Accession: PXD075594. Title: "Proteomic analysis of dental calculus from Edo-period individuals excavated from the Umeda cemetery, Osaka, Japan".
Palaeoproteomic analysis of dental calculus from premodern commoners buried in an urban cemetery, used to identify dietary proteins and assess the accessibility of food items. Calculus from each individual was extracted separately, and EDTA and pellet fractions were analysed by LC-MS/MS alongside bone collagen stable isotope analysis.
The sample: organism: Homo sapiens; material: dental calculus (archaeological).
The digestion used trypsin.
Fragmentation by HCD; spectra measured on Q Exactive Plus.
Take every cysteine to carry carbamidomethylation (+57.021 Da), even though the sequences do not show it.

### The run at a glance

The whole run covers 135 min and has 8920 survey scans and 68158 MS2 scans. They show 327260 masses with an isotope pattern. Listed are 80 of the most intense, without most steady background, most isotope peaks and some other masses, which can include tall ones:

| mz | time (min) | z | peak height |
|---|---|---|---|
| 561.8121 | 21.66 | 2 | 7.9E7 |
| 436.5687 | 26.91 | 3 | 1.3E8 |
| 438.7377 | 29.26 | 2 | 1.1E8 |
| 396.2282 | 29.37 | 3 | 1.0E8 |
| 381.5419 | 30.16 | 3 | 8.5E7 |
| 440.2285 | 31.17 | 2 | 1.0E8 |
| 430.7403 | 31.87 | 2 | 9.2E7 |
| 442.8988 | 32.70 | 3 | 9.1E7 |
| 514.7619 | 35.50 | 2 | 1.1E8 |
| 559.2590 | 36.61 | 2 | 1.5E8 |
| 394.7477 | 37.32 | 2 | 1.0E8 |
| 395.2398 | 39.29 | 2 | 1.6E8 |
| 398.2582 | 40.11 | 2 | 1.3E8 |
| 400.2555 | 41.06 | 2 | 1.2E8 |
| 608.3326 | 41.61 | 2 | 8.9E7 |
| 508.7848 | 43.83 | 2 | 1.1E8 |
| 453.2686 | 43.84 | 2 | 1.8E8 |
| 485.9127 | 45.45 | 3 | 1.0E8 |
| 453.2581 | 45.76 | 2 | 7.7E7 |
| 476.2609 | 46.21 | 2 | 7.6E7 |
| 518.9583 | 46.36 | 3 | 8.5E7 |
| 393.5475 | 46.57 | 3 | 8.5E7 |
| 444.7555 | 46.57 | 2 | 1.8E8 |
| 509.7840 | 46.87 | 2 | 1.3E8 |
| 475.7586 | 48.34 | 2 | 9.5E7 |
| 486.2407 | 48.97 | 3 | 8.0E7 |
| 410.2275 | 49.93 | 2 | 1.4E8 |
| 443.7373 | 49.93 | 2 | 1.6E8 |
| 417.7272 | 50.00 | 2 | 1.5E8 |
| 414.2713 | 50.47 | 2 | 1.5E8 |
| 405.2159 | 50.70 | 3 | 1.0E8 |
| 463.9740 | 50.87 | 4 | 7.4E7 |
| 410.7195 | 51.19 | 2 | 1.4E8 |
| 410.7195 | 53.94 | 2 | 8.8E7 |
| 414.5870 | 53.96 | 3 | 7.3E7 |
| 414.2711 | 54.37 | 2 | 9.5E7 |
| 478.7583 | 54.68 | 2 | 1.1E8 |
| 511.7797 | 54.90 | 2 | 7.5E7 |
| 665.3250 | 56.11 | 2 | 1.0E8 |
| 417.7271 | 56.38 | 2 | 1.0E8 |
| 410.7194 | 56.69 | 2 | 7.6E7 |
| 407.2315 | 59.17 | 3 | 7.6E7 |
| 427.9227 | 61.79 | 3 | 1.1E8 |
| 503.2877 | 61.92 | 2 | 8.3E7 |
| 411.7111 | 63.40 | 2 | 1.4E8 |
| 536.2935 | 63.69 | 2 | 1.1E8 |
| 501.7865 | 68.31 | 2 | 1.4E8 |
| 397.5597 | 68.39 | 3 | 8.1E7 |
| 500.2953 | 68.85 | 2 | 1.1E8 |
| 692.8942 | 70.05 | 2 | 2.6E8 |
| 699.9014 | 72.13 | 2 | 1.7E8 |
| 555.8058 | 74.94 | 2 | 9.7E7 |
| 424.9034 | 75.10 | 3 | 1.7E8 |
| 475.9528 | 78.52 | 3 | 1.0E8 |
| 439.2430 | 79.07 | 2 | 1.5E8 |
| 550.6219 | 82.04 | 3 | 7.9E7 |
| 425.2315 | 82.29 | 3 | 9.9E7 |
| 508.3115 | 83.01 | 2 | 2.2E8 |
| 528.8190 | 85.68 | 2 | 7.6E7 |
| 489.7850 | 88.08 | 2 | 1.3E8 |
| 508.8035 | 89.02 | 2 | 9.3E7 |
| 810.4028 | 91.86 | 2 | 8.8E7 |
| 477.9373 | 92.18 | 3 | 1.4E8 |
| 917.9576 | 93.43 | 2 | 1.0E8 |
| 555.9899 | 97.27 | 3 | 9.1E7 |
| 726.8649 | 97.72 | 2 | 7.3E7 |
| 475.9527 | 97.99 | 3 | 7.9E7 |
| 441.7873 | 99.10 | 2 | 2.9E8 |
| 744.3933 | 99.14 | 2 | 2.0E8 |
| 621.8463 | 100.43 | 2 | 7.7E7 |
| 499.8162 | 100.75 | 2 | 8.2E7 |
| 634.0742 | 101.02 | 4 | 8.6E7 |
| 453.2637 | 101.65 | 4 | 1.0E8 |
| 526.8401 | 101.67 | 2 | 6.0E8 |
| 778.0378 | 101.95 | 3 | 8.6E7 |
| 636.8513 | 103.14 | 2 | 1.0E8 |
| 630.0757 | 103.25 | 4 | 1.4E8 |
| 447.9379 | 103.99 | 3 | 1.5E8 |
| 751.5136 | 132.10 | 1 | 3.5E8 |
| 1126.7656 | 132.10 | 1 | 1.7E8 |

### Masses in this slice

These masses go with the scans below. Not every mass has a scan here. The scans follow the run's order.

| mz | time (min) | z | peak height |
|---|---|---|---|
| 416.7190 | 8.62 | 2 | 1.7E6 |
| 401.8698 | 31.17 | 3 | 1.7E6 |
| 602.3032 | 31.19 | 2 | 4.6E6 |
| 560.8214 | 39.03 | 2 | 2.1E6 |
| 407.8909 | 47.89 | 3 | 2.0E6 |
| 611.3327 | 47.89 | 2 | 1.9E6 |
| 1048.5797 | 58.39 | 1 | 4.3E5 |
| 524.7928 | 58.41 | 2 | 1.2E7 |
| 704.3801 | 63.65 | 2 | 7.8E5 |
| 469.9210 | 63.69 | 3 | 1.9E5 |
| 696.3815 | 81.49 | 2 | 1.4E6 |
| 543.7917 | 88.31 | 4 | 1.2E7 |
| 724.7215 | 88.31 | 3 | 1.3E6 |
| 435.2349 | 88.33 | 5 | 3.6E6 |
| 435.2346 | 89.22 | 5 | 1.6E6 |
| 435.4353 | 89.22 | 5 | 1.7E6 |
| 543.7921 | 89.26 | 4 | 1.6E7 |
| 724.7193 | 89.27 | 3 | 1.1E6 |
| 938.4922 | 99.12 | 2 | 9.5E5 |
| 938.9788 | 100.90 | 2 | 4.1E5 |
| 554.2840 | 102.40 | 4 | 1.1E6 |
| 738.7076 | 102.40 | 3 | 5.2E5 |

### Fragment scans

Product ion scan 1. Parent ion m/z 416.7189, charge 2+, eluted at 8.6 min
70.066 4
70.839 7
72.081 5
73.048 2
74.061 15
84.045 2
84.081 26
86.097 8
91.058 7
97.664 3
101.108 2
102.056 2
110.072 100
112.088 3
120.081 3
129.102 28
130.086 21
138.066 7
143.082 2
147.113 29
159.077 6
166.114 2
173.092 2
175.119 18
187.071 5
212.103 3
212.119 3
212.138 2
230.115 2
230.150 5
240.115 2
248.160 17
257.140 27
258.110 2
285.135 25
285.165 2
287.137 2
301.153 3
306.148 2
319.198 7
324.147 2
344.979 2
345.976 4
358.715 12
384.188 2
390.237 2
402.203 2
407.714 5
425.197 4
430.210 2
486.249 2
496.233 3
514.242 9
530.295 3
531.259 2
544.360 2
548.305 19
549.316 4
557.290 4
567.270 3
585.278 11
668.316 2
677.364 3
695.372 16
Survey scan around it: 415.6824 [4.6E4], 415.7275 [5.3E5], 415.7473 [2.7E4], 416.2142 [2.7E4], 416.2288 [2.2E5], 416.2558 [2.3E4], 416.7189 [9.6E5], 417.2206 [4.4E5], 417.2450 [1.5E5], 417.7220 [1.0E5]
Plausible peptides:
#1 HFGTAATK (prob. 0.99)
What each peak is:
70.066 4 n/a
70.839 7 n/a
72.081 5 n/a
73.048 2 n/a
74.061 15 immonium T
84.045 2 n/a
84.081 26 immonium K-17
86.097 8 n/a
91.058 7 n/a
97.664 3 n/a
101.108 2 immonium K
102.056 2 n/a
110.072 100 immonium H
112.088 3 n/a
120.081 3 immonium F
129.102 28 y1-18
130.086 21 y1-17
138.066 7 n/a
143.082 2 int AA
147.113 29 y1
159.077 6 int GT
166.114 2 n/a
173.092 2 int TA
175.119 18 n/a
187.071 5 n/a
212.103 3 int GTA-18
212.119 3 n/a
212.138 2 n/a
230.115 2 int GTA
230.150 5 y2-18
240.115 2 n/a
248.160 17 y2
257.140 27 a2
258.110 2 n/a
285.135 25 b2
285.165 2 n/a
287.137 2 n/a
301.153 3 int GTAA
306.148 2 n/a
319.198 7 y3
324.147 2 b3-18
344.979 2 n/a
345.976 4 n/a
358.715 12 n/a
384.188 2 n/a
390.237 2 y4
402.203 2 n/a
407.714 5 p-18^2+
425.197 4 b4-18
430.210 2 n/a
486.249 2 a5
496.233 3 b5-18
514.242 9 b5
530.295 3 y6-18
531.259 2 n/a
544.360 2 n/a
548.305 19 y6
549.316 4 n/a
557.290 4 n/a
567.270 3 b6-18
585.278 11 b6
668.316 2 b7-18
677.364 3 y7-18
695.372 16 y7

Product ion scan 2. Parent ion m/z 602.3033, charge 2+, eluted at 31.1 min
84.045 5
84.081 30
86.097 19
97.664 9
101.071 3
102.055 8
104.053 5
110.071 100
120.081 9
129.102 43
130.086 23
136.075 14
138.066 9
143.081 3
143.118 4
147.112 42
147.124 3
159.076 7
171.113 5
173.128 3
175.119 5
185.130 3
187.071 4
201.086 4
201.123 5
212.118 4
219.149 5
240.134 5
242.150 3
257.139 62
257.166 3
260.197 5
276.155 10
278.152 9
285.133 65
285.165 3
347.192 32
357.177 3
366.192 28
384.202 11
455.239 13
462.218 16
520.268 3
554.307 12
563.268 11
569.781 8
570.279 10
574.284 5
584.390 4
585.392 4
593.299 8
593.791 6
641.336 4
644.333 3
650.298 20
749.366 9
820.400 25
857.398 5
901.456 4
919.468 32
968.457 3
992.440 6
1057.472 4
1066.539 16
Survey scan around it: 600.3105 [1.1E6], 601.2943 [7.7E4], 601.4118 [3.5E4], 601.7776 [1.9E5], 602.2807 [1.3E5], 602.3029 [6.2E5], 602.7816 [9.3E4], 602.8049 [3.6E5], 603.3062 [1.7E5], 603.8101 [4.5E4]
Plausible peptides:
#1 HFVAVSTN(+0.98)AEK (prob. 0.99)
What each peak is:
84.045 5 immonium E-18
84.081 30 immonium K-17
86.097 19 n/a
97.664 9 n/a
101.071 3 n/a
102.055 8 immonium E
104.053 5 n/a
110.071 100 immonium H
120.081 9 immonium F
129.102 43 y1-18
130.086 23 y1-17
136.075 14 n/a
138.066 9 n/a
143.081 3 n/a
143.118 4 int VA-28
147.112 42 y1
147.124 3 n/a
159.076 7 int N(+0.98)A-28
171.113 5 int VA
173.128 3 n/a
175.119 5 n/a
185.130 3 n/a
187.071 4 int N(+0.98)A
201.086 4 int AE
201.123 5 n/a
212.118 4 n/a
219.149 5 n/a
240.134 5 n/a
242.150 3 n/a
257.139 62 a2
257.166 3 n/a
260.197 5 n/a
276.155 10 y2
278.152 9 n/a
285.133 65 b2
285.165 3 n/a
347.192 32 y3
357.177 3 n/a
366.192 28 b3-18
384.202 11 b3
455.239 13 b4
462.218 16 y4
520.268 3 n/a
554.307 12 b5
563.268 11 y5
569.781 8 n/a
570.279 10 n/a
574.284 5 n/a
584.390 4 n/a
585.392 4 n/a
593.299 8 p-18^2+
593.791 6 p-17^2+
641.336 4 b6
644.333 3 n/a
650.298 20 y6
749.366 9 y7
820.400 25 y8
857.398 5 n/a
901.456 4 y9-18
919.468 32 y9
968.457 3 n/a
992.440 6 n/a
1057.472 4 n/a
1066.539 16 y10

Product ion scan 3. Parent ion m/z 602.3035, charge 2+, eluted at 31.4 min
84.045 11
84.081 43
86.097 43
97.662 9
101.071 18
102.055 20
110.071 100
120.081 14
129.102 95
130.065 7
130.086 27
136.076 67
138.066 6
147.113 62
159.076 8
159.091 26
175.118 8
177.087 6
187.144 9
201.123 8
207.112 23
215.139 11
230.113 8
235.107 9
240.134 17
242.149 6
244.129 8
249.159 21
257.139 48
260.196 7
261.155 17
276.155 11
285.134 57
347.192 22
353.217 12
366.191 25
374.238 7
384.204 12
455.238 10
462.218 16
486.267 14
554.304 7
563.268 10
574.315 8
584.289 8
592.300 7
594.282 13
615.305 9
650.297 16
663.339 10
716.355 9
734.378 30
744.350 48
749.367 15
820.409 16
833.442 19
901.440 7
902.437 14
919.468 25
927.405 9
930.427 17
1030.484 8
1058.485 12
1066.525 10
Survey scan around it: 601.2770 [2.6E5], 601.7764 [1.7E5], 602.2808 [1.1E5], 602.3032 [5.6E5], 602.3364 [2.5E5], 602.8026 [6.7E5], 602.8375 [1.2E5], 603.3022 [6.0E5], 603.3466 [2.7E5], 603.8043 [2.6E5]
Same precursor as scan 2 and at about the same time. Shared peaks include that scan's y2, y3, y4, y5, y6, y7, y8 and y9.
Plausible peptides:
#1 HFVAVSTN(+0.98)AEK (prob. 0.98)
What each peak is:
84.045 11 immonium E-18
84.081 43 immonium K-17
86.097 43 n/a
97.662 9 n/a
101.071 18 n/a
102.055 20 immonium E
110.071 100 immonium H
120.081 14 immonium F
129.102 95 y1-18
130.065 7 n/a
130.086 27 y1-17
136.076 67 n/a
138.066 6 n/a
147.113 62 y1
159.076 8 n/a
159.091 26 n/a
175.118 8 n/a
177.087 6 n/a
187.144 9 n/a
201.123 8 n/a
207.112 23 n/a
215.139 11 n/a
230.113 8 n/a
235.107 9 n/a
240.134 17 n/a
242.149 6 n/a
244.129 8 n/a
249.159 21 n/a
257.139 48 a2
260.196 7 n/a
261.155 17 n/a
276.155 11 y2
285.134 57 b2
347.192 22 y3
353.217 12 n/a
366.191 25 b3-18
374.238 7 n/a
384.204 12 b3
455.238 10 b4
462.218 16 y4
486.267 14 n/a
554.304 7 b5
563.268 10 y5
574.315 8 n/a
584.289 8 n/a
592.300 7 n/a
594.282 13 n/a
615.305 9 n/a
650.297 16 y6
663.339 10 n/a
716.355 9 n/a
734.378 30 n/a
744.350 48 n/a
749.367 15 y7
820.409 16 y8
833.442 19 n/a
901.440 7 n/a
902.437 14 y9-17
919.468 25 y9
927.405 9 n/a
930.427 17 n/a
1030.484 8 n/a
1058.485 12 n/a
1066.525 10 n/a

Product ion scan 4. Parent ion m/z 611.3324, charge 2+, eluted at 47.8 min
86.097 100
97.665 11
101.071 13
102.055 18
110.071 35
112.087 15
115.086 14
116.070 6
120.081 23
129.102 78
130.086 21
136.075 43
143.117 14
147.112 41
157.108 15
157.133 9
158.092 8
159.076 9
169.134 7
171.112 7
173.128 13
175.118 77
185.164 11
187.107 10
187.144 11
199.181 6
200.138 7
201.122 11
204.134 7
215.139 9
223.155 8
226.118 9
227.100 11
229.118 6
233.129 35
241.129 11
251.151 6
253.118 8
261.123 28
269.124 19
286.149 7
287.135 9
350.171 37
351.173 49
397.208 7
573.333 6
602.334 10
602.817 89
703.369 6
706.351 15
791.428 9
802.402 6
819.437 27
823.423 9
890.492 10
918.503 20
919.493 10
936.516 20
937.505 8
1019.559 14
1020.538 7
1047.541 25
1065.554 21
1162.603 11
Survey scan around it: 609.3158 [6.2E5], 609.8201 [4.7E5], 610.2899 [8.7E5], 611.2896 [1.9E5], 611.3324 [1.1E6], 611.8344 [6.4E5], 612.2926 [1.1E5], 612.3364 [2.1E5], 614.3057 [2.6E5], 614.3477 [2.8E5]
Plausible peptides:
#1 REISYGLVER (prob. 0.99)
What each peak is:
86.097 100 immonium L/I
97.665 11 n/a
101.071 13 n/a
102.055 18 immonium E
110.071 35 n/a
112.087 15 immonium R-17
115.086 14 n/a
116.070 6 n/a
120.081 23 n/a
129.102 78 n/a
130.086 21 n/a
136.075 43 immonium Y
143.117 14 int GL-28
147.112 41 n/a
157.108 15 y1-18
157.133 9 n/a
158.092 8 y1-17
159.076 9 n/a
169.134 7 n/a
171.112 7 int GL
173.128 13 int IS-28
175.118 77 y1
185.164 11 n/a
187.107 10 n/a
187.144 11 n/a
199.181 6 n/a
200.138 7 n/a
201.122 11 int IS
204.134 7 n/a
215.139 9 n/a
223.155 8 n/a
226.118 9 n/a
227.100 11 n/a
229.118 6 int VE
233.129 35 n/a
241.129 11 n/a
251.151 6 n/a
253.118 8 n/a
261.123 28 n/a
269.124 19 b2-17
286.149 7 b2
287.135 9 y2-17
350.171 37 n/a
351.173 49 n/a
397.208 7 n/a
573.333 6 y5
602.334 10 p-18^2+
602.817 89 p-17^2+
703.369 6 n/a
706.351 15 b6
791.428 9 n/a
802.402 6 b7-17
819.437 27 b7
823.423 9 y7
890.492 10 n/a
918.503 20 b8
919.493 10 y8-17
936.516 20 y8
937.505 8 n/a
1019.559 14 n/a
1020.538 7 n/a
1047.541 25 b9
1065.554 21 y9
1162.603 11 n/a

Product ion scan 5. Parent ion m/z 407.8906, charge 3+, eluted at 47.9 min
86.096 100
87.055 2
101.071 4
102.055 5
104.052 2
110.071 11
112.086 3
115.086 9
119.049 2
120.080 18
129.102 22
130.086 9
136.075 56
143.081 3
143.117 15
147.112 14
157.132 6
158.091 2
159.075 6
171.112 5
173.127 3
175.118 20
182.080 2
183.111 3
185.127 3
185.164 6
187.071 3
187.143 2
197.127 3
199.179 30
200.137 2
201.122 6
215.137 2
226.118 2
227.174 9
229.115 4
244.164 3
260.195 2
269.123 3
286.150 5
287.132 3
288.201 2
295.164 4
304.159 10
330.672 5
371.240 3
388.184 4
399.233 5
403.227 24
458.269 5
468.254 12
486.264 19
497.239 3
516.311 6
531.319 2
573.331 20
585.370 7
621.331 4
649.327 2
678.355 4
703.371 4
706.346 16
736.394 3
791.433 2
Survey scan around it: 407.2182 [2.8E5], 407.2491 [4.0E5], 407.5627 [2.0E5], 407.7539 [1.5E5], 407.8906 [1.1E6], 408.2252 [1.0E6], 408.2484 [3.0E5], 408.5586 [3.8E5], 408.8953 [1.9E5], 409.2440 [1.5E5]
The same neutral mass as scan 4, in a different charge state and at about the same time. Shared peaks include scan 4's b2, b6, y1 and y5.
Plausible peptides:
#1 REISYGLVER (prob. 0.99)
What each peak is:
86.096 100 immonium L/I
87.055 2 n/a
101.071 4 n/a
102.055 5 immonium E
104.052 2 n/a
110.071 11 n/a
112.086 3 immonium R-17
115.086 9 n/a
119.049 2 n/a
120.080 18 n/a
129.102 22 n/a
130.086 9 n/a
136.075 56 immonium Y
143.081 3 n/a
143.117 15 int GL-28
147.112 14 n/a
157.132 6 n/a
158.091 2 y1-17
159.075 6 n/a
171.112 5 int GL
173.127 3 int IS-28
175.118 20 y1
182.080 2 n/a
183.111 3 int IS-18
185.127 3 n/a
185.164 6 n/a
187.071 3 n/a
187.143 2 n/a
197.127 3 n/a
199.179 30 n/a
200.137 2 n/a
201.122 6 int IS
215.137 2 n/a
226.118 2 n/a
227.174 9 n/a
229.115 4 int VE
244.164 3 n/a
260.195 2 n/a
269.123 3 b2-17
286.150 5 b2
287.132 3 y2-17
288.201 2 n/a
295.164 4 n/a
304.159 10 y2
330.672 5 n/a
371.240 3 a3
388.184 4 n/a
399.233 5 b3
403.227 24 y3
458.269 5 a4
468.254 12 b4-18
486.264 19 b4
497.239 3 n/a
516.311 6 y4
531.319 2 n/a
573.331 20 y5
585.370 7 n/a
621.331 4 a5
649.327 2 b5
678.355 4 a6
703.371 4 n/a
706.346 16 b6
736.394 3 y6
791.433 2 n/a

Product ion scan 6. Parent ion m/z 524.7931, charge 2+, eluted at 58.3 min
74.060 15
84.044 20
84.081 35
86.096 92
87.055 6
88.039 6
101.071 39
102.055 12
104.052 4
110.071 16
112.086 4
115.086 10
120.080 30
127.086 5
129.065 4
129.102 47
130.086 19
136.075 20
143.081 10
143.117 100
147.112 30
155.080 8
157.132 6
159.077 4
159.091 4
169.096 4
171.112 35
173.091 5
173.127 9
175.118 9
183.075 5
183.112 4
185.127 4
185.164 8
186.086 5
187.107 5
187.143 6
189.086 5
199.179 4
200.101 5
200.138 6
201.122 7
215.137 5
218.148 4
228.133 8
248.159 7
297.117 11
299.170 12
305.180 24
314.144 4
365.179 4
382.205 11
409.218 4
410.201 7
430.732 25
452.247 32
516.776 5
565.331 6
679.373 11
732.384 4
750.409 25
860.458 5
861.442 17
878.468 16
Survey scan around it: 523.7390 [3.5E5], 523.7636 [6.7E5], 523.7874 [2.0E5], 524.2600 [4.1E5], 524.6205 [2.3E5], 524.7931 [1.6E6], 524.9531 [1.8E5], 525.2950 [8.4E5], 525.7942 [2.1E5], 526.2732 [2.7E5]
Plausible peptides:
#1 AVQANIFGTK (prob. 0.99)
What each peak is:
74.060 15 immonium T
84.044 20 immonium Q-17
84.081 35 immonium K-17
86.096 92 immonium L/I
87.055 6 immonium N
88.039 6 n/a
101.071 39 immonium Q
102.055 12 n/a
104.052 4 n/a
110.071 16 n/a
112.086 4 n/a
115.086 10 n/a
120.080 30 immonium F
127.086 5 n/a
129.065 4 n/a
129.102 47 y1-18
130.086 19 y1-17
136.075 20 n/a
143.081 10 n/a
143.117 100 a2
147.112 30 y1
155.080 8 n/a
157.132 6 n/a
159.077 4 int GT
159.091 4 n/a
169.096 4 n/a
171.112 35 b2
173.091 5 n/a
173.127 9 n/a
175.118 9 n/a
183.075 5 n/a
183.112 4 n/a
185.127 4 n/a
185.164 8 n/a
186.086 5 int AN
187.107 5 n/a
187.143 6 n/a
189.086 5 n/a
199.179 4 n/a
200.101 5 int QA
200.138 6 int VQ-28
201.122 7 n/a
215.137 5 n/a
218.148 4 n/a
228.133 8 int VQ
248.159 7 y2
297.117 11 n/a
299.170 12 b3
305.180 24 y3
314.144 4 int QAN
365.179 4 n/a
382.205 11 n/a
409.218 4 n/a
410.201 7 n/a
430.732 25 y8-18^2+
452.247 32 y4
516.776 5 n/a
565.331 6 y5
679.373 11 y6
732.384 4 n/a
750.409 25 y7
860.458 5 y8-18
861.442 17 y8-17
878.468 16 y8

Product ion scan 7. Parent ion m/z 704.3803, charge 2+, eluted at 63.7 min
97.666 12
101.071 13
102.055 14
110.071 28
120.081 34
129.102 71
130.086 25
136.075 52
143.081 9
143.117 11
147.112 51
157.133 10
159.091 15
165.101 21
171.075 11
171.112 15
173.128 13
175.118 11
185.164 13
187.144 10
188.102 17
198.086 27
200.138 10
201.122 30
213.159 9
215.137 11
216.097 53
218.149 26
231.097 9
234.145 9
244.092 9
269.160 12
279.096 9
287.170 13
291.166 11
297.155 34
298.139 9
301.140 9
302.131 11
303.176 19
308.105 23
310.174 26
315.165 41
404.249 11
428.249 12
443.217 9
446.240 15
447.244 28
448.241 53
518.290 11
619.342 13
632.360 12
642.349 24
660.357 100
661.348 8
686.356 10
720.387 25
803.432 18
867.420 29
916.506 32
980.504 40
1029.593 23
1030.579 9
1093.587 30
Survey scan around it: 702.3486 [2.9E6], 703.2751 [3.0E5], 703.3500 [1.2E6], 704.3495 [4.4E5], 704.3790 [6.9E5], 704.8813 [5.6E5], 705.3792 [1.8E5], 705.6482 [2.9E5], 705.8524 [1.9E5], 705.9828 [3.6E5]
Plausible peptides:
#1 NTVIIM(+15.99)TTNLGSK (prob. 0.99)
What each peak is:
97.666 12 n/a
101.071 13 n/a
102.055 14 n/a
110.071 28 n/a
120.081 34 n/a
129.102 71 y1-18
130.086 25 y1-17
136.075 52 n/a
143.081 9 n/a
143.117 11 n/a
147.112 51 y1
157.133 10 n/a
159.091 15 n/a
165.101 21 n/a
171.075 11 n/a
171.112 15 n/a
173.128 13 n/a
175.118 11 n/a
185.164 13 n/a
187.144 10 n/a
188.102 17 a2
198.086 27 b2-18
200.138 10 n/a
201.122 30 n/a
213.159 9 n/a
215.137 11 n/a
216.097 53 b2
218.149 26 n/a
231.097 9 n/a
234.145 9 y2
244.092 9 n/a
269.160 12 n/a
279.096 9 n/a
287.170 13 a3
291.166 11 y3
297.155 34 b3-18
298.139 9 b3-17
301.140 9 n/a
302.131 11 n/a
303.176 19 n/a
308.105 23 n/a
310.174 26 y6^2+
315.165 41 b3
404.249 11 y4
428.249 12 b4
443.217 9 n/a
446.240 15 n/a
447.244 28 n/a
448.241 53 n/a
518.290 11 y5
619.342 13 y6
632.360 12 n/a
642.349 24 n/a
660.357 100 n/a
661.348 8 n/a
686.356 10 n/a
720.387 25 y7
803.432 18 n/a
867.420 29 y8
916.506 32 y9-64
980.504 40 y9
1029.593 23 y10-64
1030.579 9 n/a
1093.587 30 y10

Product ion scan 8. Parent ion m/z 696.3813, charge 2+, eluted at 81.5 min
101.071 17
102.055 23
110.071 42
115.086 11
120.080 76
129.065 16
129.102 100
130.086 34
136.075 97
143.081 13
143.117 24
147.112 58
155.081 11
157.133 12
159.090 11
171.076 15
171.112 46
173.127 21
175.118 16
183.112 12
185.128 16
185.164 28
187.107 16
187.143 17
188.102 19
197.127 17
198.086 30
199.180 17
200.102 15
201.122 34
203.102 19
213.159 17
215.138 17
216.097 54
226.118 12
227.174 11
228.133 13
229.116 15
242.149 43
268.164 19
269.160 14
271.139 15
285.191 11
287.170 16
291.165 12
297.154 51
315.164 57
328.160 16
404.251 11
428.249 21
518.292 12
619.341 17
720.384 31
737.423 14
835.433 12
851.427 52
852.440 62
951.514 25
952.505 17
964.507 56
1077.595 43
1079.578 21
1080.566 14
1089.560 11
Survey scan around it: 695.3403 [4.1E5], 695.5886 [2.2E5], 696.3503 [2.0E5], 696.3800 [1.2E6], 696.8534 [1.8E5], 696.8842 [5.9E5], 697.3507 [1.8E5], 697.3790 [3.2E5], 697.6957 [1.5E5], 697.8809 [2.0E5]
Against scan 7, the neutral mass is about 16.00 Da lighter. Recurring here: that scan's b3, b4, y1, y3, y4, y5, y6 and y7. Shifted by that mass: scan 7's y8 to 851.427, y9 to 964.507, y10 to 1077.595.
Plausible peptides:
#1 NTVIIMTTNLGSK (prob. 0.99)
What each peak is:
101.071 17 n/a
102.055 23 n/a
110.071 42 n/a
115.086 11 n/a
120.080 76 n/a
129.065 16 n/a
129.102 100 y1-18
130.086 34 y1-17
136.075 97 n/a
143.081 13 n/a
143.117 24 n/a
147.112 58 y1
155.081 11 n/a
157.133 12 n/a
159.090 11 n/a
171.076 15 n/a
171.112 46 n/a
173.127 21 n/a
175.118 16 n/a
183.112 12 n/a
185.128 16 n/a
185.164 28 n/a
187.107 16 n/a
187.143 17 n/a
188.102 19 a2
197.127 17 n/a
198.086 30 b2-18
199.180 17 n/a
200.102 15 n/a
201.122 34 n/a
203.102 19 n/a
213.159 17 n/a
215.138 17 n/a
216.097 54 b2
226.118 12 n/a
227.174 11 n/a
228.133 13 n/a
229.116 15 n/a
242.149 43 n/a
268.164 19 n/a
269.160 14 n/a
271.139 15 n/a
285.191 11 n/a
287.170 16 a3
291.165 12 y3
297.154 51 b3-18
315.164 57 b3
328.160 16 n/a
404.251 11 y4
428.249 21 b4
518.292 12 y5
619.341 17 y6
720.384 31 y7
737.423 14 n/a
835.433 12 n/a
851.427 52 y8
852.440 62 n/a
951.514 25 n/a
952.505 17 n/a
964.507 56 y9
1077.595 43 y10
1079.578 21 n/a
1080.566 14 n/a
1089.560 11 n/a

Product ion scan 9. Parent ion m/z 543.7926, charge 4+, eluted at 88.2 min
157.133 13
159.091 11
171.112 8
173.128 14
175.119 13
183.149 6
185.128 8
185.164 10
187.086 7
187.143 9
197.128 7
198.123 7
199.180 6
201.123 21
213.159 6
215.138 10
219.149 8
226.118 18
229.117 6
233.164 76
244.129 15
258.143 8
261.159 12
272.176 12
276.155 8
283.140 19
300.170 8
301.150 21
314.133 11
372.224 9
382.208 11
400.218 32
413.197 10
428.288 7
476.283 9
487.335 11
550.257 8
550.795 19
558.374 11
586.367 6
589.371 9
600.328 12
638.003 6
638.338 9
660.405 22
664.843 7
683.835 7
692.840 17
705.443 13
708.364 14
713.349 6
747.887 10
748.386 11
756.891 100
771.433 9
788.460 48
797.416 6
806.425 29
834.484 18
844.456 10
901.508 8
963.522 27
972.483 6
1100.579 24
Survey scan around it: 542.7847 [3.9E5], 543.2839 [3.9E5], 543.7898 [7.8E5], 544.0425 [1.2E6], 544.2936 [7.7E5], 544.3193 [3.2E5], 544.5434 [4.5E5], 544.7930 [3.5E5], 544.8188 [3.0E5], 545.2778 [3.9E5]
Plausible peptides:
#1 FLGDKVPSEVHEEFAALRK (prob. 0.99)
What each peak is:
157.133 13 int AL-28
159.091 11 n/a
171.112 8 int LG
173.128 14 n/a
175.119 13 n/a
183.149 6 n/a
185.128 8 int AL
185.164 10 n/a
187.086 7 n/a
187.143 9 n/a
197.128 7 int VP
198.123 7 n/a
199.180 6 n/a
201.123 21 int EV-28
213.159 6 n/a
215.138 10 n/a
219.149 8 n/a
226.118 18 n/a
229.117 6 int EV
233.164 76 a2
244.129 15 int DK
258.143 8 n/a
261.159 12 b2
272.176 12 n/a
276.155 8 n/a
283.140 19 n/a
300.170 8 b3-18
301.150 21 int GDK
314.133 11 int PSE
372.224 9 n/a
382.208 11 n/a
400.218 32 int GDKV
413.197 10 n/a
428.288 7 n/a
476.283 9 n/a
487.335 11 y4
550.257 8 int PSEVH
550.795 19 y9^2+
558.374 11 y5
586.367 6 n/a
589.371 9 n/a
600.328 12 y10^2+
638.003 6 y17^3+
638.338 9 y17^3+ isotope
660.405 22 n/a
664.843 7 y11^2+
683.835 7 n/a
692.840 17 n/a
705.443 13 y6
708.364 14 y12^2+
713.349 6 n/a
747.887 10 y13-18^2+
748.386 11 y13-17^2+
756.891 100 y13^2+
771.433 9 n/a
788.460 48 n/a
797.416 6 y14-18^2+
806.425 29 y14^2+
834.484 18 y7
844.456 10 b8
901.508 8 n/a
963.522 27 y8
972.483 6 n/a
1100.579 24 y9

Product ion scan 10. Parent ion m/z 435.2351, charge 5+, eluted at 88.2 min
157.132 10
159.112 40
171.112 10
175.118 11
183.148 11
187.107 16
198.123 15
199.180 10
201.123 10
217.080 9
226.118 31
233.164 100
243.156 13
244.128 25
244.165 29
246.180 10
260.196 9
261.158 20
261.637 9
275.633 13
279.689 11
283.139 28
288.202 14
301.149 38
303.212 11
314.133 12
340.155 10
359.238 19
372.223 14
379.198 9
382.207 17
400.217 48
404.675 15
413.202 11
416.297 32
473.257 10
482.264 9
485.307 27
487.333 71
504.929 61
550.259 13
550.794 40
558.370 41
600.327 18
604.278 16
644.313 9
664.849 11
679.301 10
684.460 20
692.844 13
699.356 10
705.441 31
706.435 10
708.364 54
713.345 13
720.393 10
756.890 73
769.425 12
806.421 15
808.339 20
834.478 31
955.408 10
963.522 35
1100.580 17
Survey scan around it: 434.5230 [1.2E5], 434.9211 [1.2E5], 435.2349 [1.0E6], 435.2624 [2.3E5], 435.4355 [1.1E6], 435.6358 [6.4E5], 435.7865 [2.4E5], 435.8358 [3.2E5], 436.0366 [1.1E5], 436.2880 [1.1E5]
Same neutral mass as scan 9, at another charge and at about the same time. Recurring here: that scan's y8, y9, y9^2+, y10^2+, y11^2+, y12^2+, y13^2+ and y14^2+.
Plausible peptides:
#1 FLGDKVPSEVHEEFAALRK (prob. 0.99)
What each peak is:
157.132 10 n/a
159.112 40 n/a
171.112 10 int LG
175.118 11 n/a
183.148 11 n/a
187.107 16 n/a
198.123 15 n/a
199.180 10 n/a
201.123 10 n/a
217.080 9 int SE
226.118 31 n/a
233.164 100 a2
243.156 13 n/a
244.128 25 int DK
244.165 29 n/a
246.180 10 n/a
260.196 9 n/a
261.158 20 b2
261.637 9 n/a
275.633 13 n/a
279.689 11 y5^2+
283.139 28 n/a
288.202 14 n/a
301.149 38 int GDK
303.212 11 y2
314.133 12 int PSE
340.155 10 n/a
359.238 19 n/a
372.223 14 n/a
379.198 9 n/a
382.207 17 n/a
400.217 48 int GDKV
404.675 15 n/a
413.202 11 int VPSE
416.297 32 y3
473.257 10 y8-18^2+
482.264 9 y8^2+
485.307 27 n/a
487.333 71 y4
504.929 61 y13^3+
550.259 13 int PSEVH
550.794 40 y9^2+
558.370 41 y5
600.327 18 y10^2+
604.278 16 n/a
644.313 9 n/a
664.849 11 y11^2+
679.301 10 int PSEVHE
684.460 20 n/a
692.844 13 n/a
699.356 10 y12-18^2+
705.441 31 y6
706.435 10 n/a
708.364 54 y12^2+
713.345 13 n/a
720.393 10 n/a
756.890 73 y13^2+
769.425 12 n/a
806.421 15 y14^2+
808.339 20 n/a
834.478 31 y7
955.408 10 n/a
963.522 35 y8
1100.580 17 y9

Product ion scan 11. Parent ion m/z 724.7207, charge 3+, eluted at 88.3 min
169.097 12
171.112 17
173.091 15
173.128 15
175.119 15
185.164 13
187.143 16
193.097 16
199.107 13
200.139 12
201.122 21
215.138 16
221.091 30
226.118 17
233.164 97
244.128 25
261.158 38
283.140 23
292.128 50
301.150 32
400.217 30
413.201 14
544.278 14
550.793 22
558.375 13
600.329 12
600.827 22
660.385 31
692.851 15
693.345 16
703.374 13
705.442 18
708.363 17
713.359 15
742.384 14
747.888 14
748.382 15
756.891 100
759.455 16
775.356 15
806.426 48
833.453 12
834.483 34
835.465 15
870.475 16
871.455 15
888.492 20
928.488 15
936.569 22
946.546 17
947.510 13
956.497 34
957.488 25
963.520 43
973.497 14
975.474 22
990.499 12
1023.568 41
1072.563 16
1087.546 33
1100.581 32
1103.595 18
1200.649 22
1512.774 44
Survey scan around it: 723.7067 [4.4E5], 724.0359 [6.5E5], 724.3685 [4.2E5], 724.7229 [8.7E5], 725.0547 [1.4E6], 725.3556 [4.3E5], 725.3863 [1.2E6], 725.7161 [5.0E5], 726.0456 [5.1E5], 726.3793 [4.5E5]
The same neutral mass as scan 9, at another charge and at about the same time. Shared peaks include that scan's y7, y8, y9, y9^2+, y10^2+, y12^2+, y13^2+ and y14^2+.
Plausible peptides:
#1 FLGDKVPSEVHEEFAALRK (prob. 0.99)
What each peak is:
169.097 12 n/a
171.112 17 int LG
173.091 15 n/a
173.128 15 n/a
175.119 15 n/a
185.164 13 n/a
187.143 16 n/a
193.097 16 n/a
199.107 13 n/a
200.139 12 y3-17^2+
201.122 21 n/a
215.138 16 n/a
221.091 30 n/a
226.118 17 n/a
233.164 97 a2
244.128 25 int DK
261.158 38 b2
283.140 23 n/a
292.128 50 n/a
301.150 32 int GDK
400.217 30 int GDKV
413.201 14 int VPSE
544.278 14 b5-17
550.793 22 y9^2+
558.375 13 y5
600.329 12 y10^2+
600.827 22 n/a
660.385 31 n/a
692.851 15 n/a
693.345 16 n/a
703.374 13 n/a
705.442 18 y6
708.363 17 y12^2+
713.359 15 n/a
742.384 14 n/a
747.888 14 y13-18^2+
748.382 15 y13-17^2+
756.891 100 y13^2+
759.455 16 n/a
775.356 15 n/a
806.426 48 y14^2+
833.453 12 n/a
834.483 34 y7
835.465 15 n/a
870.475 16 y15^2+
871.455 15 n/a
888.492 20 n/a
928.488 15 n/a
936.569 22 n/a
946.546 17 n/a
947.510 13 n/a
956.497 34 y17^2+
957.488 25 n/a
963.520 43 y8
973.497 14 b9
975.474 22 n/a
990.499 12 n/a
1023.568 41 n/a
1072.563 16 b10
1087.546 33 n/a
1100.581 32 y9
1103.595 18 n/a
1200.649 22 n/a
1512.774 44 y13

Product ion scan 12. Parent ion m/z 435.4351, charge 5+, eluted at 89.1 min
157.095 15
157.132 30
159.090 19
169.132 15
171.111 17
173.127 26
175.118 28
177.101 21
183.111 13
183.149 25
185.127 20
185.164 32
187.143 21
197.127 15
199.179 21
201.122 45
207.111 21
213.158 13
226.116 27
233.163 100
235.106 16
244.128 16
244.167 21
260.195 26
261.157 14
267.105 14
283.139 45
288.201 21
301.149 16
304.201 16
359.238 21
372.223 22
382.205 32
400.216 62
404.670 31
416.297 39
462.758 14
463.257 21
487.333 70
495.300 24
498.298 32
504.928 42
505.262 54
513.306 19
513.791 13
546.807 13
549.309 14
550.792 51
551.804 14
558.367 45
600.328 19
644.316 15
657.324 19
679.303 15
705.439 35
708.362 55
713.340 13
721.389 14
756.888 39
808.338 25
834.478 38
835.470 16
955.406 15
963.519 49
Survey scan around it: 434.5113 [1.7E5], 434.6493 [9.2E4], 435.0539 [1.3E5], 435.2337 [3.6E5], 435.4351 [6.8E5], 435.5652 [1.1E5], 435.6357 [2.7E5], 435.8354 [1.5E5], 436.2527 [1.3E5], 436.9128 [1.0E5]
Plausible peptides:
#1 FLGDKVPSEVHEEFAALRK via the M+1 peak (prob. 0.99)
What each peak is:
157.095 15 n/a
157.132 30 n/a
159.090 19 n/a
169.132 15 n/a
171.111 17 n/a
173.127 26 n/a
175.118 28 n/a
177.101 21 n/a
183.111 13 n/a
183.149 25 n/a
185.127 20 n/a
185.164 32 n/a
187.143 21 n/a
197.127 15 n/a
199.179 21 n/a
201.122 45 n/a
207.111 21 n/a
213.158 13 n/a
226.116 27 n/a
233.163 100 a2
235.106 16 n/a
244.128 16 n/a
244.167 21 y4^2+
260.195 26 n/a
261.157 14 b2
267.105 14 n/a
283.139 45 n/a
288.201 21 n/a
301.149 16 int GDK
304.201 16 n/a
359.238 21 n/a
372.223 22 n/a
382.205 32 n/a
400.216 62 int GDKV
404.670 31 n/a
416.297 39 y3
462.758 14 n/a
463.257 21 n/a
487.333 70 y4
495.300 24 n/a
498.298 32 n/a
504.928 42 y13^3+
505.262 54 y13^3+ isotope
513.306 19 n/a
513.791 13 n/a
546.807 13 n/a
549.309 14 n/a
550.792 51 y9^2+
551.804 14 n/a
558.367 45 y5
600.328 19 y10^2+
644.316 15 n/a
657.324 19 n/a
679.303 15 int PSEVHE
705.439 35 y6
708.362 55 y12^2+
713.340 13 n/a
721.389 14 n/a
756.888 39 y13^2+
808.338 25 n/a
834.478 38 y7
835.470 16 n/a
955.406 15 n/a
963.519 49 y8

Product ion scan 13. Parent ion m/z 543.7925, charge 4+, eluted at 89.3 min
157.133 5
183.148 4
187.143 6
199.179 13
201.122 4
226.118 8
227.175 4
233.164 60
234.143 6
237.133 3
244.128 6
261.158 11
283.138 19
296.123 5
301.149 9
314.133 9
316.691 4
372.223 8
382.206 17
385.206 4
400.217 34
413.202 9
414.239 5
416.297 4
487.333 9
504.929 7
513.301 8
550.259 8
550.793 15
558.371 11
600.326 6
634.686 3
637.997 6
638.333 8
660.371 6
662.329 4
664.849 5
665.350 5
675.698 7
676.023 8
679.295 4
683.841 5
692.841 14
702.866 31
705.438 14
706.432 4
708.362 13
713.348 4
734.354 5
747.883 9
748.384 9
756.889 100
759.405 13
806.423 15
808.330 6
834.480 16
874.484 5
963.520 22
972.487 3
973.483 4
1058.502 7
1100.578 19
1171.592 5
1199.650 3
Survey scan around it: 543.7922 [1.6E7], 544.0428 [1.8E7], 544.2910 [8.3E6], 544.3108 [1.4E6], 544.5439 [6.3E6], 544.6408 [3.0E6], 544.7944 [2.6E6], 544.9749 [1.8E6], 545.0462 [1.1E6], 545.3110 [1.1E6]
Same precursor as scan 9. Shared peaks include that scan's y9, y9^2+, y10^2+, y11^2+, y12^2+, y13^2+, y14^2+ and y17^3+.
Plausible peptides:
#1 FLGDKVPSEVHEEFAALRK (prob. 0.99)
What each peak is:
157.133 5 n/a
183.148 4 n/a
187.143 6 n/a
199.179 13 n/a
201.122 4 n/a
226.118 8 n/a
227.175 4 n/a
233.164 60 a2
234.143 6 n/a
237.133 3 int VH
244.128 6 int DK
261.158 11 b2
283.138 19 n/a
296.123 5 int PSE-18
301.149 9 int GDK
314.133 9 int PSE
316.691 4 n/a
372.223 8 n/a
382.206 17 n/a
385.206 4 n/a
400.217 34 int GDKV
413.202 9 int VPSE
414.239 5 n/a
416.297 4 y3
487.333 9 y4
504.929 7 y13^3+
513.301 8 n/a
550.259 8 int PSEVH
550.793 15 y9^2+
558.371 11 y5
600.326 6 y10^2+
634.686 3 n/a
637.997 6 y17^3+
638.333 8 y17^3+ isotope
660.371 6 b6
662.329 4 n/a
664.849 5 y11^2+
665.350 5 y11^2+ isotope
675.698 7 y18^3+
676.023 8 n/a
679.295 4 n/a
683.841 5 n/a
692.841 14 n/a
702.866 31 n/a
705.438 14 y6
706.432 4 n/a
708.362 13 y12^2+
713.348 4 n/a
734.354 5 b13^2+
747.883 9 y13-18^2+
748.384 9 y13-17^2+
756.889 100 y13^2+
759.405 13 n/a
806.423 15 y14^2+
808.330 6 n/a
834.480 16 y7
874.484 5 n/a
963.520 22 y8
972.487 3 n/a
973.483 4 b9
1058.502 7 n/a
1100.578 19 y9
1171.592 5 n/a
1199.650 3 y10

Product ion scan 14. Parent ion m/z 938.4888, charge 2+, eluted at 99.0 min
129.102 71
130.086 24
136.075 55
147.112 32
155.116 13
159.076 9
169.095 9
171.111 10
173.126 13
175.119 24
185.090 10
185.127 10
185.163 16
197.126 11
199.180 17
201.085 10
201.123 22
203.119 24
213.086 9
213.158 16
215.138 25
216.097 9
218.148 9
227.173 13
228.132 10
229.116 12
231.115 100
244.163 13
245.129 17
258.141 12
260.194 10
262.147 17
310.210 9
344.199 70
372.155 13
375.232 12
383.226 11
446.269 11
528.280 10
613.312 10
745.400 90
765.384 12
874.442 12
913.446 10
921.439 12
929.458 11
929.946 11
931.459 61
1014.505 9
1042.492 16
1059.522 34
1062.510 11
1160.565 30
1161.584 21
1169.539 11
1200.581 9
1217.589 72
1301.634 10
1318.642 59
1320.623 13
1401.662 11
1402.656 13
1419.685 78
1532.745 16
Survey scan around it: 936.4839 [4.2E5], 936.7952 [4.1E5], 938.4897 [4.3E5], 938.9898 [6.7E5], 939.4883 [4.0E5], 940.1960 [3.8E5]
Plausible peptides:
#1 VMLITTGTQGEPMAALSR (prob. 0.99)
What each peak is:
129.102 71 n/a
130.086 24 n/a
136.075 55 n/a
147.112 32 n/a
155.116 13 n/a
159.076 9 int TG
169.095 9 n/a
171.111 10 n/a
173.126 13 int LS-28
175.119 24 y1
185.090 10 n/a
185.127 10 int AL
185.163 16 n/a
197.126 11 int IT-18
199.180 17 int LI-28
201.085 10 n/a
201.123 22 int LS
203.119 24 a2
213.086 9 n/a
213.158 16 n/a
215.138 25 int IT
216.097 9 n/a
218.148 9 n/a
227.173 13 int LI
228.132 10 n/a
229.116 12 n/a
231.115 100 b2
244.163 13 n/a
245.129 17 int ML
258.141 12 n/a
260.194 10 n/a
262.147 17 y2
310.210 9 n/a
344.199 70 b3
372.155 13 n/a
375.232 12 y3
383.226 11 n/a
446.269 11 y4
528.280 10 n/a
613.312 10 n/a
745.400 90 y7
765.384 12 n/a
874.442 12 y8
913.446 10 y9-18
921.439 12 n/a
929.458 11 n/a
929.946 11 n/a
931.459 61 y9
1014.505 9 n/a
1042.492 16 y10-17
1059.522 34 y10
1062.510 11 n/a
1160.565 30 y11
1161.584 21 n/a
1169.539 11 n/a
1200.581 9 y12-17
1217.589 72 y12
1301.634 10 n/a
1318.642 59 y13
1320.623 13 n/a
1401.662 11 y14-18
1402.656 13 y14-17
1419.685 78 y14
1532.745 16 y15

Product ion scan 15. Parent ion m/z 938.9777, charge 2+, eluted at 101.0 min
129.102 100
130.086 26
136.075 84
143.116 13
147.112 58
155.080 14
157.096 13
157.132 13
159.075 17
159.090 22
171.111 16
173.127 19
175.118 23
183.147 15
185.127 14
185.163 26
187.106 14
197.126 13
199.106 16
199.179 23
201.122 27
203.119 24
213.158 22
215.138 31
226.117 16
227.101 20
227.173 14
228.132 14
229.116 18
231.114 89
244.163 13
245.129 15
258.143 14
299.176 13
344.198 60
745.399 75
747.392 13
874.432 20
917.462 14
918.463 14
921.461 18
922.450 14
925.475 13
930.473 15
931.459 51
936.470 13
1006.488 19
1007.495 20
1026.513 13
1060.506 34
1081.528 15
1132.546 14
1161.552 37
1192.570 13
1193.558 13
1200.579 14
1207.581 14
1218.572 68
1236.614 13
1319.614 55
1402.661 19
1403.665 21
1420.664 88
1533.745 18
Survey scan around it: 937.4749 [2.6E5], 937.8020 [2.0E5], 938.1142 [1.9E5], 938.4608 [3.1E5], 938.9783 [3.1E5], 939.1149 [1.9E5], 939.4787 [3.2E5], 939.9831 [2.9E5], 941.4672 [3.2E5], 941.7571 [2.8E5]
Against scan 14, this peptide measures about 0.98 Da heavier. Recurring here: scan 14's b2, b3, y1, y7, y8 and y9. Moved by the same mass: that scan's y10 to 1060.506, y11 to 1161.552, y12 to 1218.572, y13 to 1319.614, y14 to 1420.664.
Plausible peptides:
#1 VMLITTGTQ(+0.98)GEPMAALSR (prob. 0.99)
What each peak is:
129.102 100 n/a
130.086 26 n/a
136.075 84 n/a
143.116 13 n/a
147.112 58 n/a
155.080 14 n/a
157.096 13 n/a
157.132 13 int AL-28
159.075 17 int TG
159.090 22 n/a
171.111 16 n/a
173.127 19 int LS-28
175.118 23 y1
183.147 15 n/a
185.127 14 int AL
185.163 26 n/a
187.106 14 n/a
197.126 13 int IT-18
199.106 16 int EP-28
199.179 23 int LI-28
201.122 27 int LS
203.119 24 a2
213.158 22 n/a
215.138 31 int IT
226.117 16 n/a
227.101 20 int EP
227.173 14 int LI
228.132 14 n/a
229.116 18 n/a
231.114 89 b2
244.163 13 n/a
245.129 15 int ML
258.143 14 n/a
299.176 13 n/a
344.198 60 b3
745.399 75 y7
747.392 13 n/a
874.432 20 y8
917.462 14 n/a
918.463 14 n/a
921.461 18 n/a
922.450 14 n/a
925.475 13 n/a
930.473 15 n/a
931.459 51 y9
936.470 13 n/a
1006.488 19 n/a
1007.495 20 n/a
1026.513 13 n/a
1060.506 34 y10
1081.528 15 n/a
1132.546 14 b11
1161.552 37 y11
1192.570 13 n/a
1193.558 13 n/a
1200.579 14 n/a
1207.581 14 n/a
1218.572 68 y12
1236.614 13 n/a
1319.614 55 y13
1402.661 19 y14-18
1403.665 21 y14-18 isotope
1420.664 88 y14
1533.745 18 y15

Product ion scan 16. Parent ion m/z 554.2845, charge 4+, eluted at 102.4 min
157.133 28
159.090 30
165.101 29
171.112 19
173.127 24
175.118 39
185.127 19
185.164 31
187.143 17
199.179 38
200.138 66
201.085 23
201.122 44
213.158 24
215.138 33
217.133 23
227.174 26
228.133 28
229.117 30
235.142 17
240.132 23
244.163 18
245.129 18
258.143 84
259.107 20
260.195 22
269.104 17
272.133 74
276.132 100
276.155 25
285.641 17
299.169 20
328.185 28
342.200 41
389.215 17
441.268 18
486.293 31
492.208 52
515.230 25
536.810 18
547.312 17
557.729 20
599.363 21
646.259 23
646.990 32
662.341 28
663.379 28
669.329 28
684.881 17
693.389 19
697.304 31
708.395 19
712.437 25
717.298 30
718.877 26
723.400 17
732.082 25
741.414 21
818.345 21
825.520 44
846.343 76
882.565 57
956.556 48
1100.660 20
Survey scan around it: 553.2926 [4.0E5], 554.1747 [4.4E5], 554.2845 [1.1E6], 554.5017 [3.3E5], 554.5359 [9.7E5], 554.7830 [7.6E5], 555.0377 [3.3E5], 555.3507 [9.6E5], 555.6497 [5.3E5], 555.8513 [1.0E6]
Plausible peptides:
#1 RDGWMAEHMLILRLTDEK (prob. 0.90)
What each peak is:
157.133 28 n/a
159.090 30 immonium W
165.101 29 n/a
171.112 19 n/a
173.127 24 n/a
175.118 39 n/a
185.127 19 n/a
185.164 31 n/a
187.143 17 n/a
199.179 38 n/a
200.138 66 n/a
201.085 23 n/a
201.122 44 n/a
213.158 24 n/a
215.138 33 n/a
217.133 23 n/a
227.174 26 n/a
228.133 28 n/a
229.117 30 n/a
235.142 17 n/a
240.132 23 n/a
244.163 18 n/a
245.129 18 n/a
258.143 84 y2-18
259.107 20 n/a
260.195 22 n/a
269.104 17 n/a
272.133 74 b2
276.132 100 n/a
276.155 25 y2
285.641 17 n/a
299.169 20 n/a
328.185 28 n/a
342.200 41 n/a
389.215 17 n/a
441.268 18 n/a
486.293 31 n/a
492.208 52 b8^2+
515.230 25 b4
536.810 18 n/a
547.312 17 n/a
557.729 20 b9^2+
599.363 21 n/a
646.259 23 n/a
646.990 32 b16^3+
662.341 28 n/a
663.379 28 n/a
669.329 28 n/a
684.881 17 y11^2+
693.389 19 n/a
697.304 31 n/a
708.395 19 n/a
712.437 25 n/a
717.298 30 n/a
718.877 26 n/a
723.400 17 n/a
732.082 25 n/a
741.414 21 n/a
818.345 21 n/a
825.520 44 n/a
846.343 76 b7
882.565 57 n/a
956.556 48 n/a
1100.660 20 y9

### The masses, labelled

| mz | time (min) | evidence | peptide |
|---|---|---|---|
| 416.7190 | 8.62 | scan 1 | HFGTAATK |
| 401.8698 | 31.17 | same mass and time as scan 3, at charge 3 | HFVAVSTN(+0.98)AEK |
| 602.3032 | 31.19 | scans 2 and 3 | HFVAVSTN(+0.98)AEK |
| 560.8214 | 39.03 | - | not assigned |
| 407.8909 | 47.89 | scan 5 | REISYGLVER |
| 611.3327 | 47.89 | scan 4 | REISYGLVER |
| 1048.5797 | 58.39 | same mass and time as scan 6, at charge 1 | AVQANIFGTK |
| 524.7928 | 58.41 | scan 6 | AVQANIFGTK |
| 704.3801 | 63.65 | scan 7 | NTVIIM(+15.99)TTNLGSK |
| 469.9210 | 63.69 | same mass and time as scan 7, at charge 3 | NTVIIM(+15.99)TTNLGSK |
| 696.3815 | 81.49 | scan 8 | NTVIIMTTNLGSK |
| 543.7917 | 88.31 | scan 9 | FLGDKVPSEVHEEFAALRK |
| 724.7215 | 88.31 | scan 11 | FLGDKVPSEVHEEFAALRK |
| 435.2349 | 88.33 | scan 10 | FLGDKVPSEVHEEFAALRK |
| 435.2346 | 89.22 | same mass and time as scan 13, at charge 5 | FLGDKVPSEVHEEFAALRK |
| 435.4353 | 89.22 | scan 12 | FLGDKVPSEVHEEFAALRK via the M+1 peak |
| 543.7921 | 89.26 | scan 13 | FLGDKVPSEVHEEFAALRK |
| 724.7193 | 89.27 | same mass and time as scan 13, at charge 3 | FLGDKVPSEVHEEFAALRK |
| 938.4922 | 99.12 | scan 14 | VMLITTGTQGEPMAALSR |
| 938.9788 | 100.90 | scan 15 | VMLITTGTQ(+0.98)GEPMAALSR |
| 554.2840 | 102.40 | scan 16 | RDGWMAEHMLILRLTDEK |
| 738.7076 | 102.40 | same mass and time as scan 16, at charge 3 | RDGWMAEHMLILRLTDEK |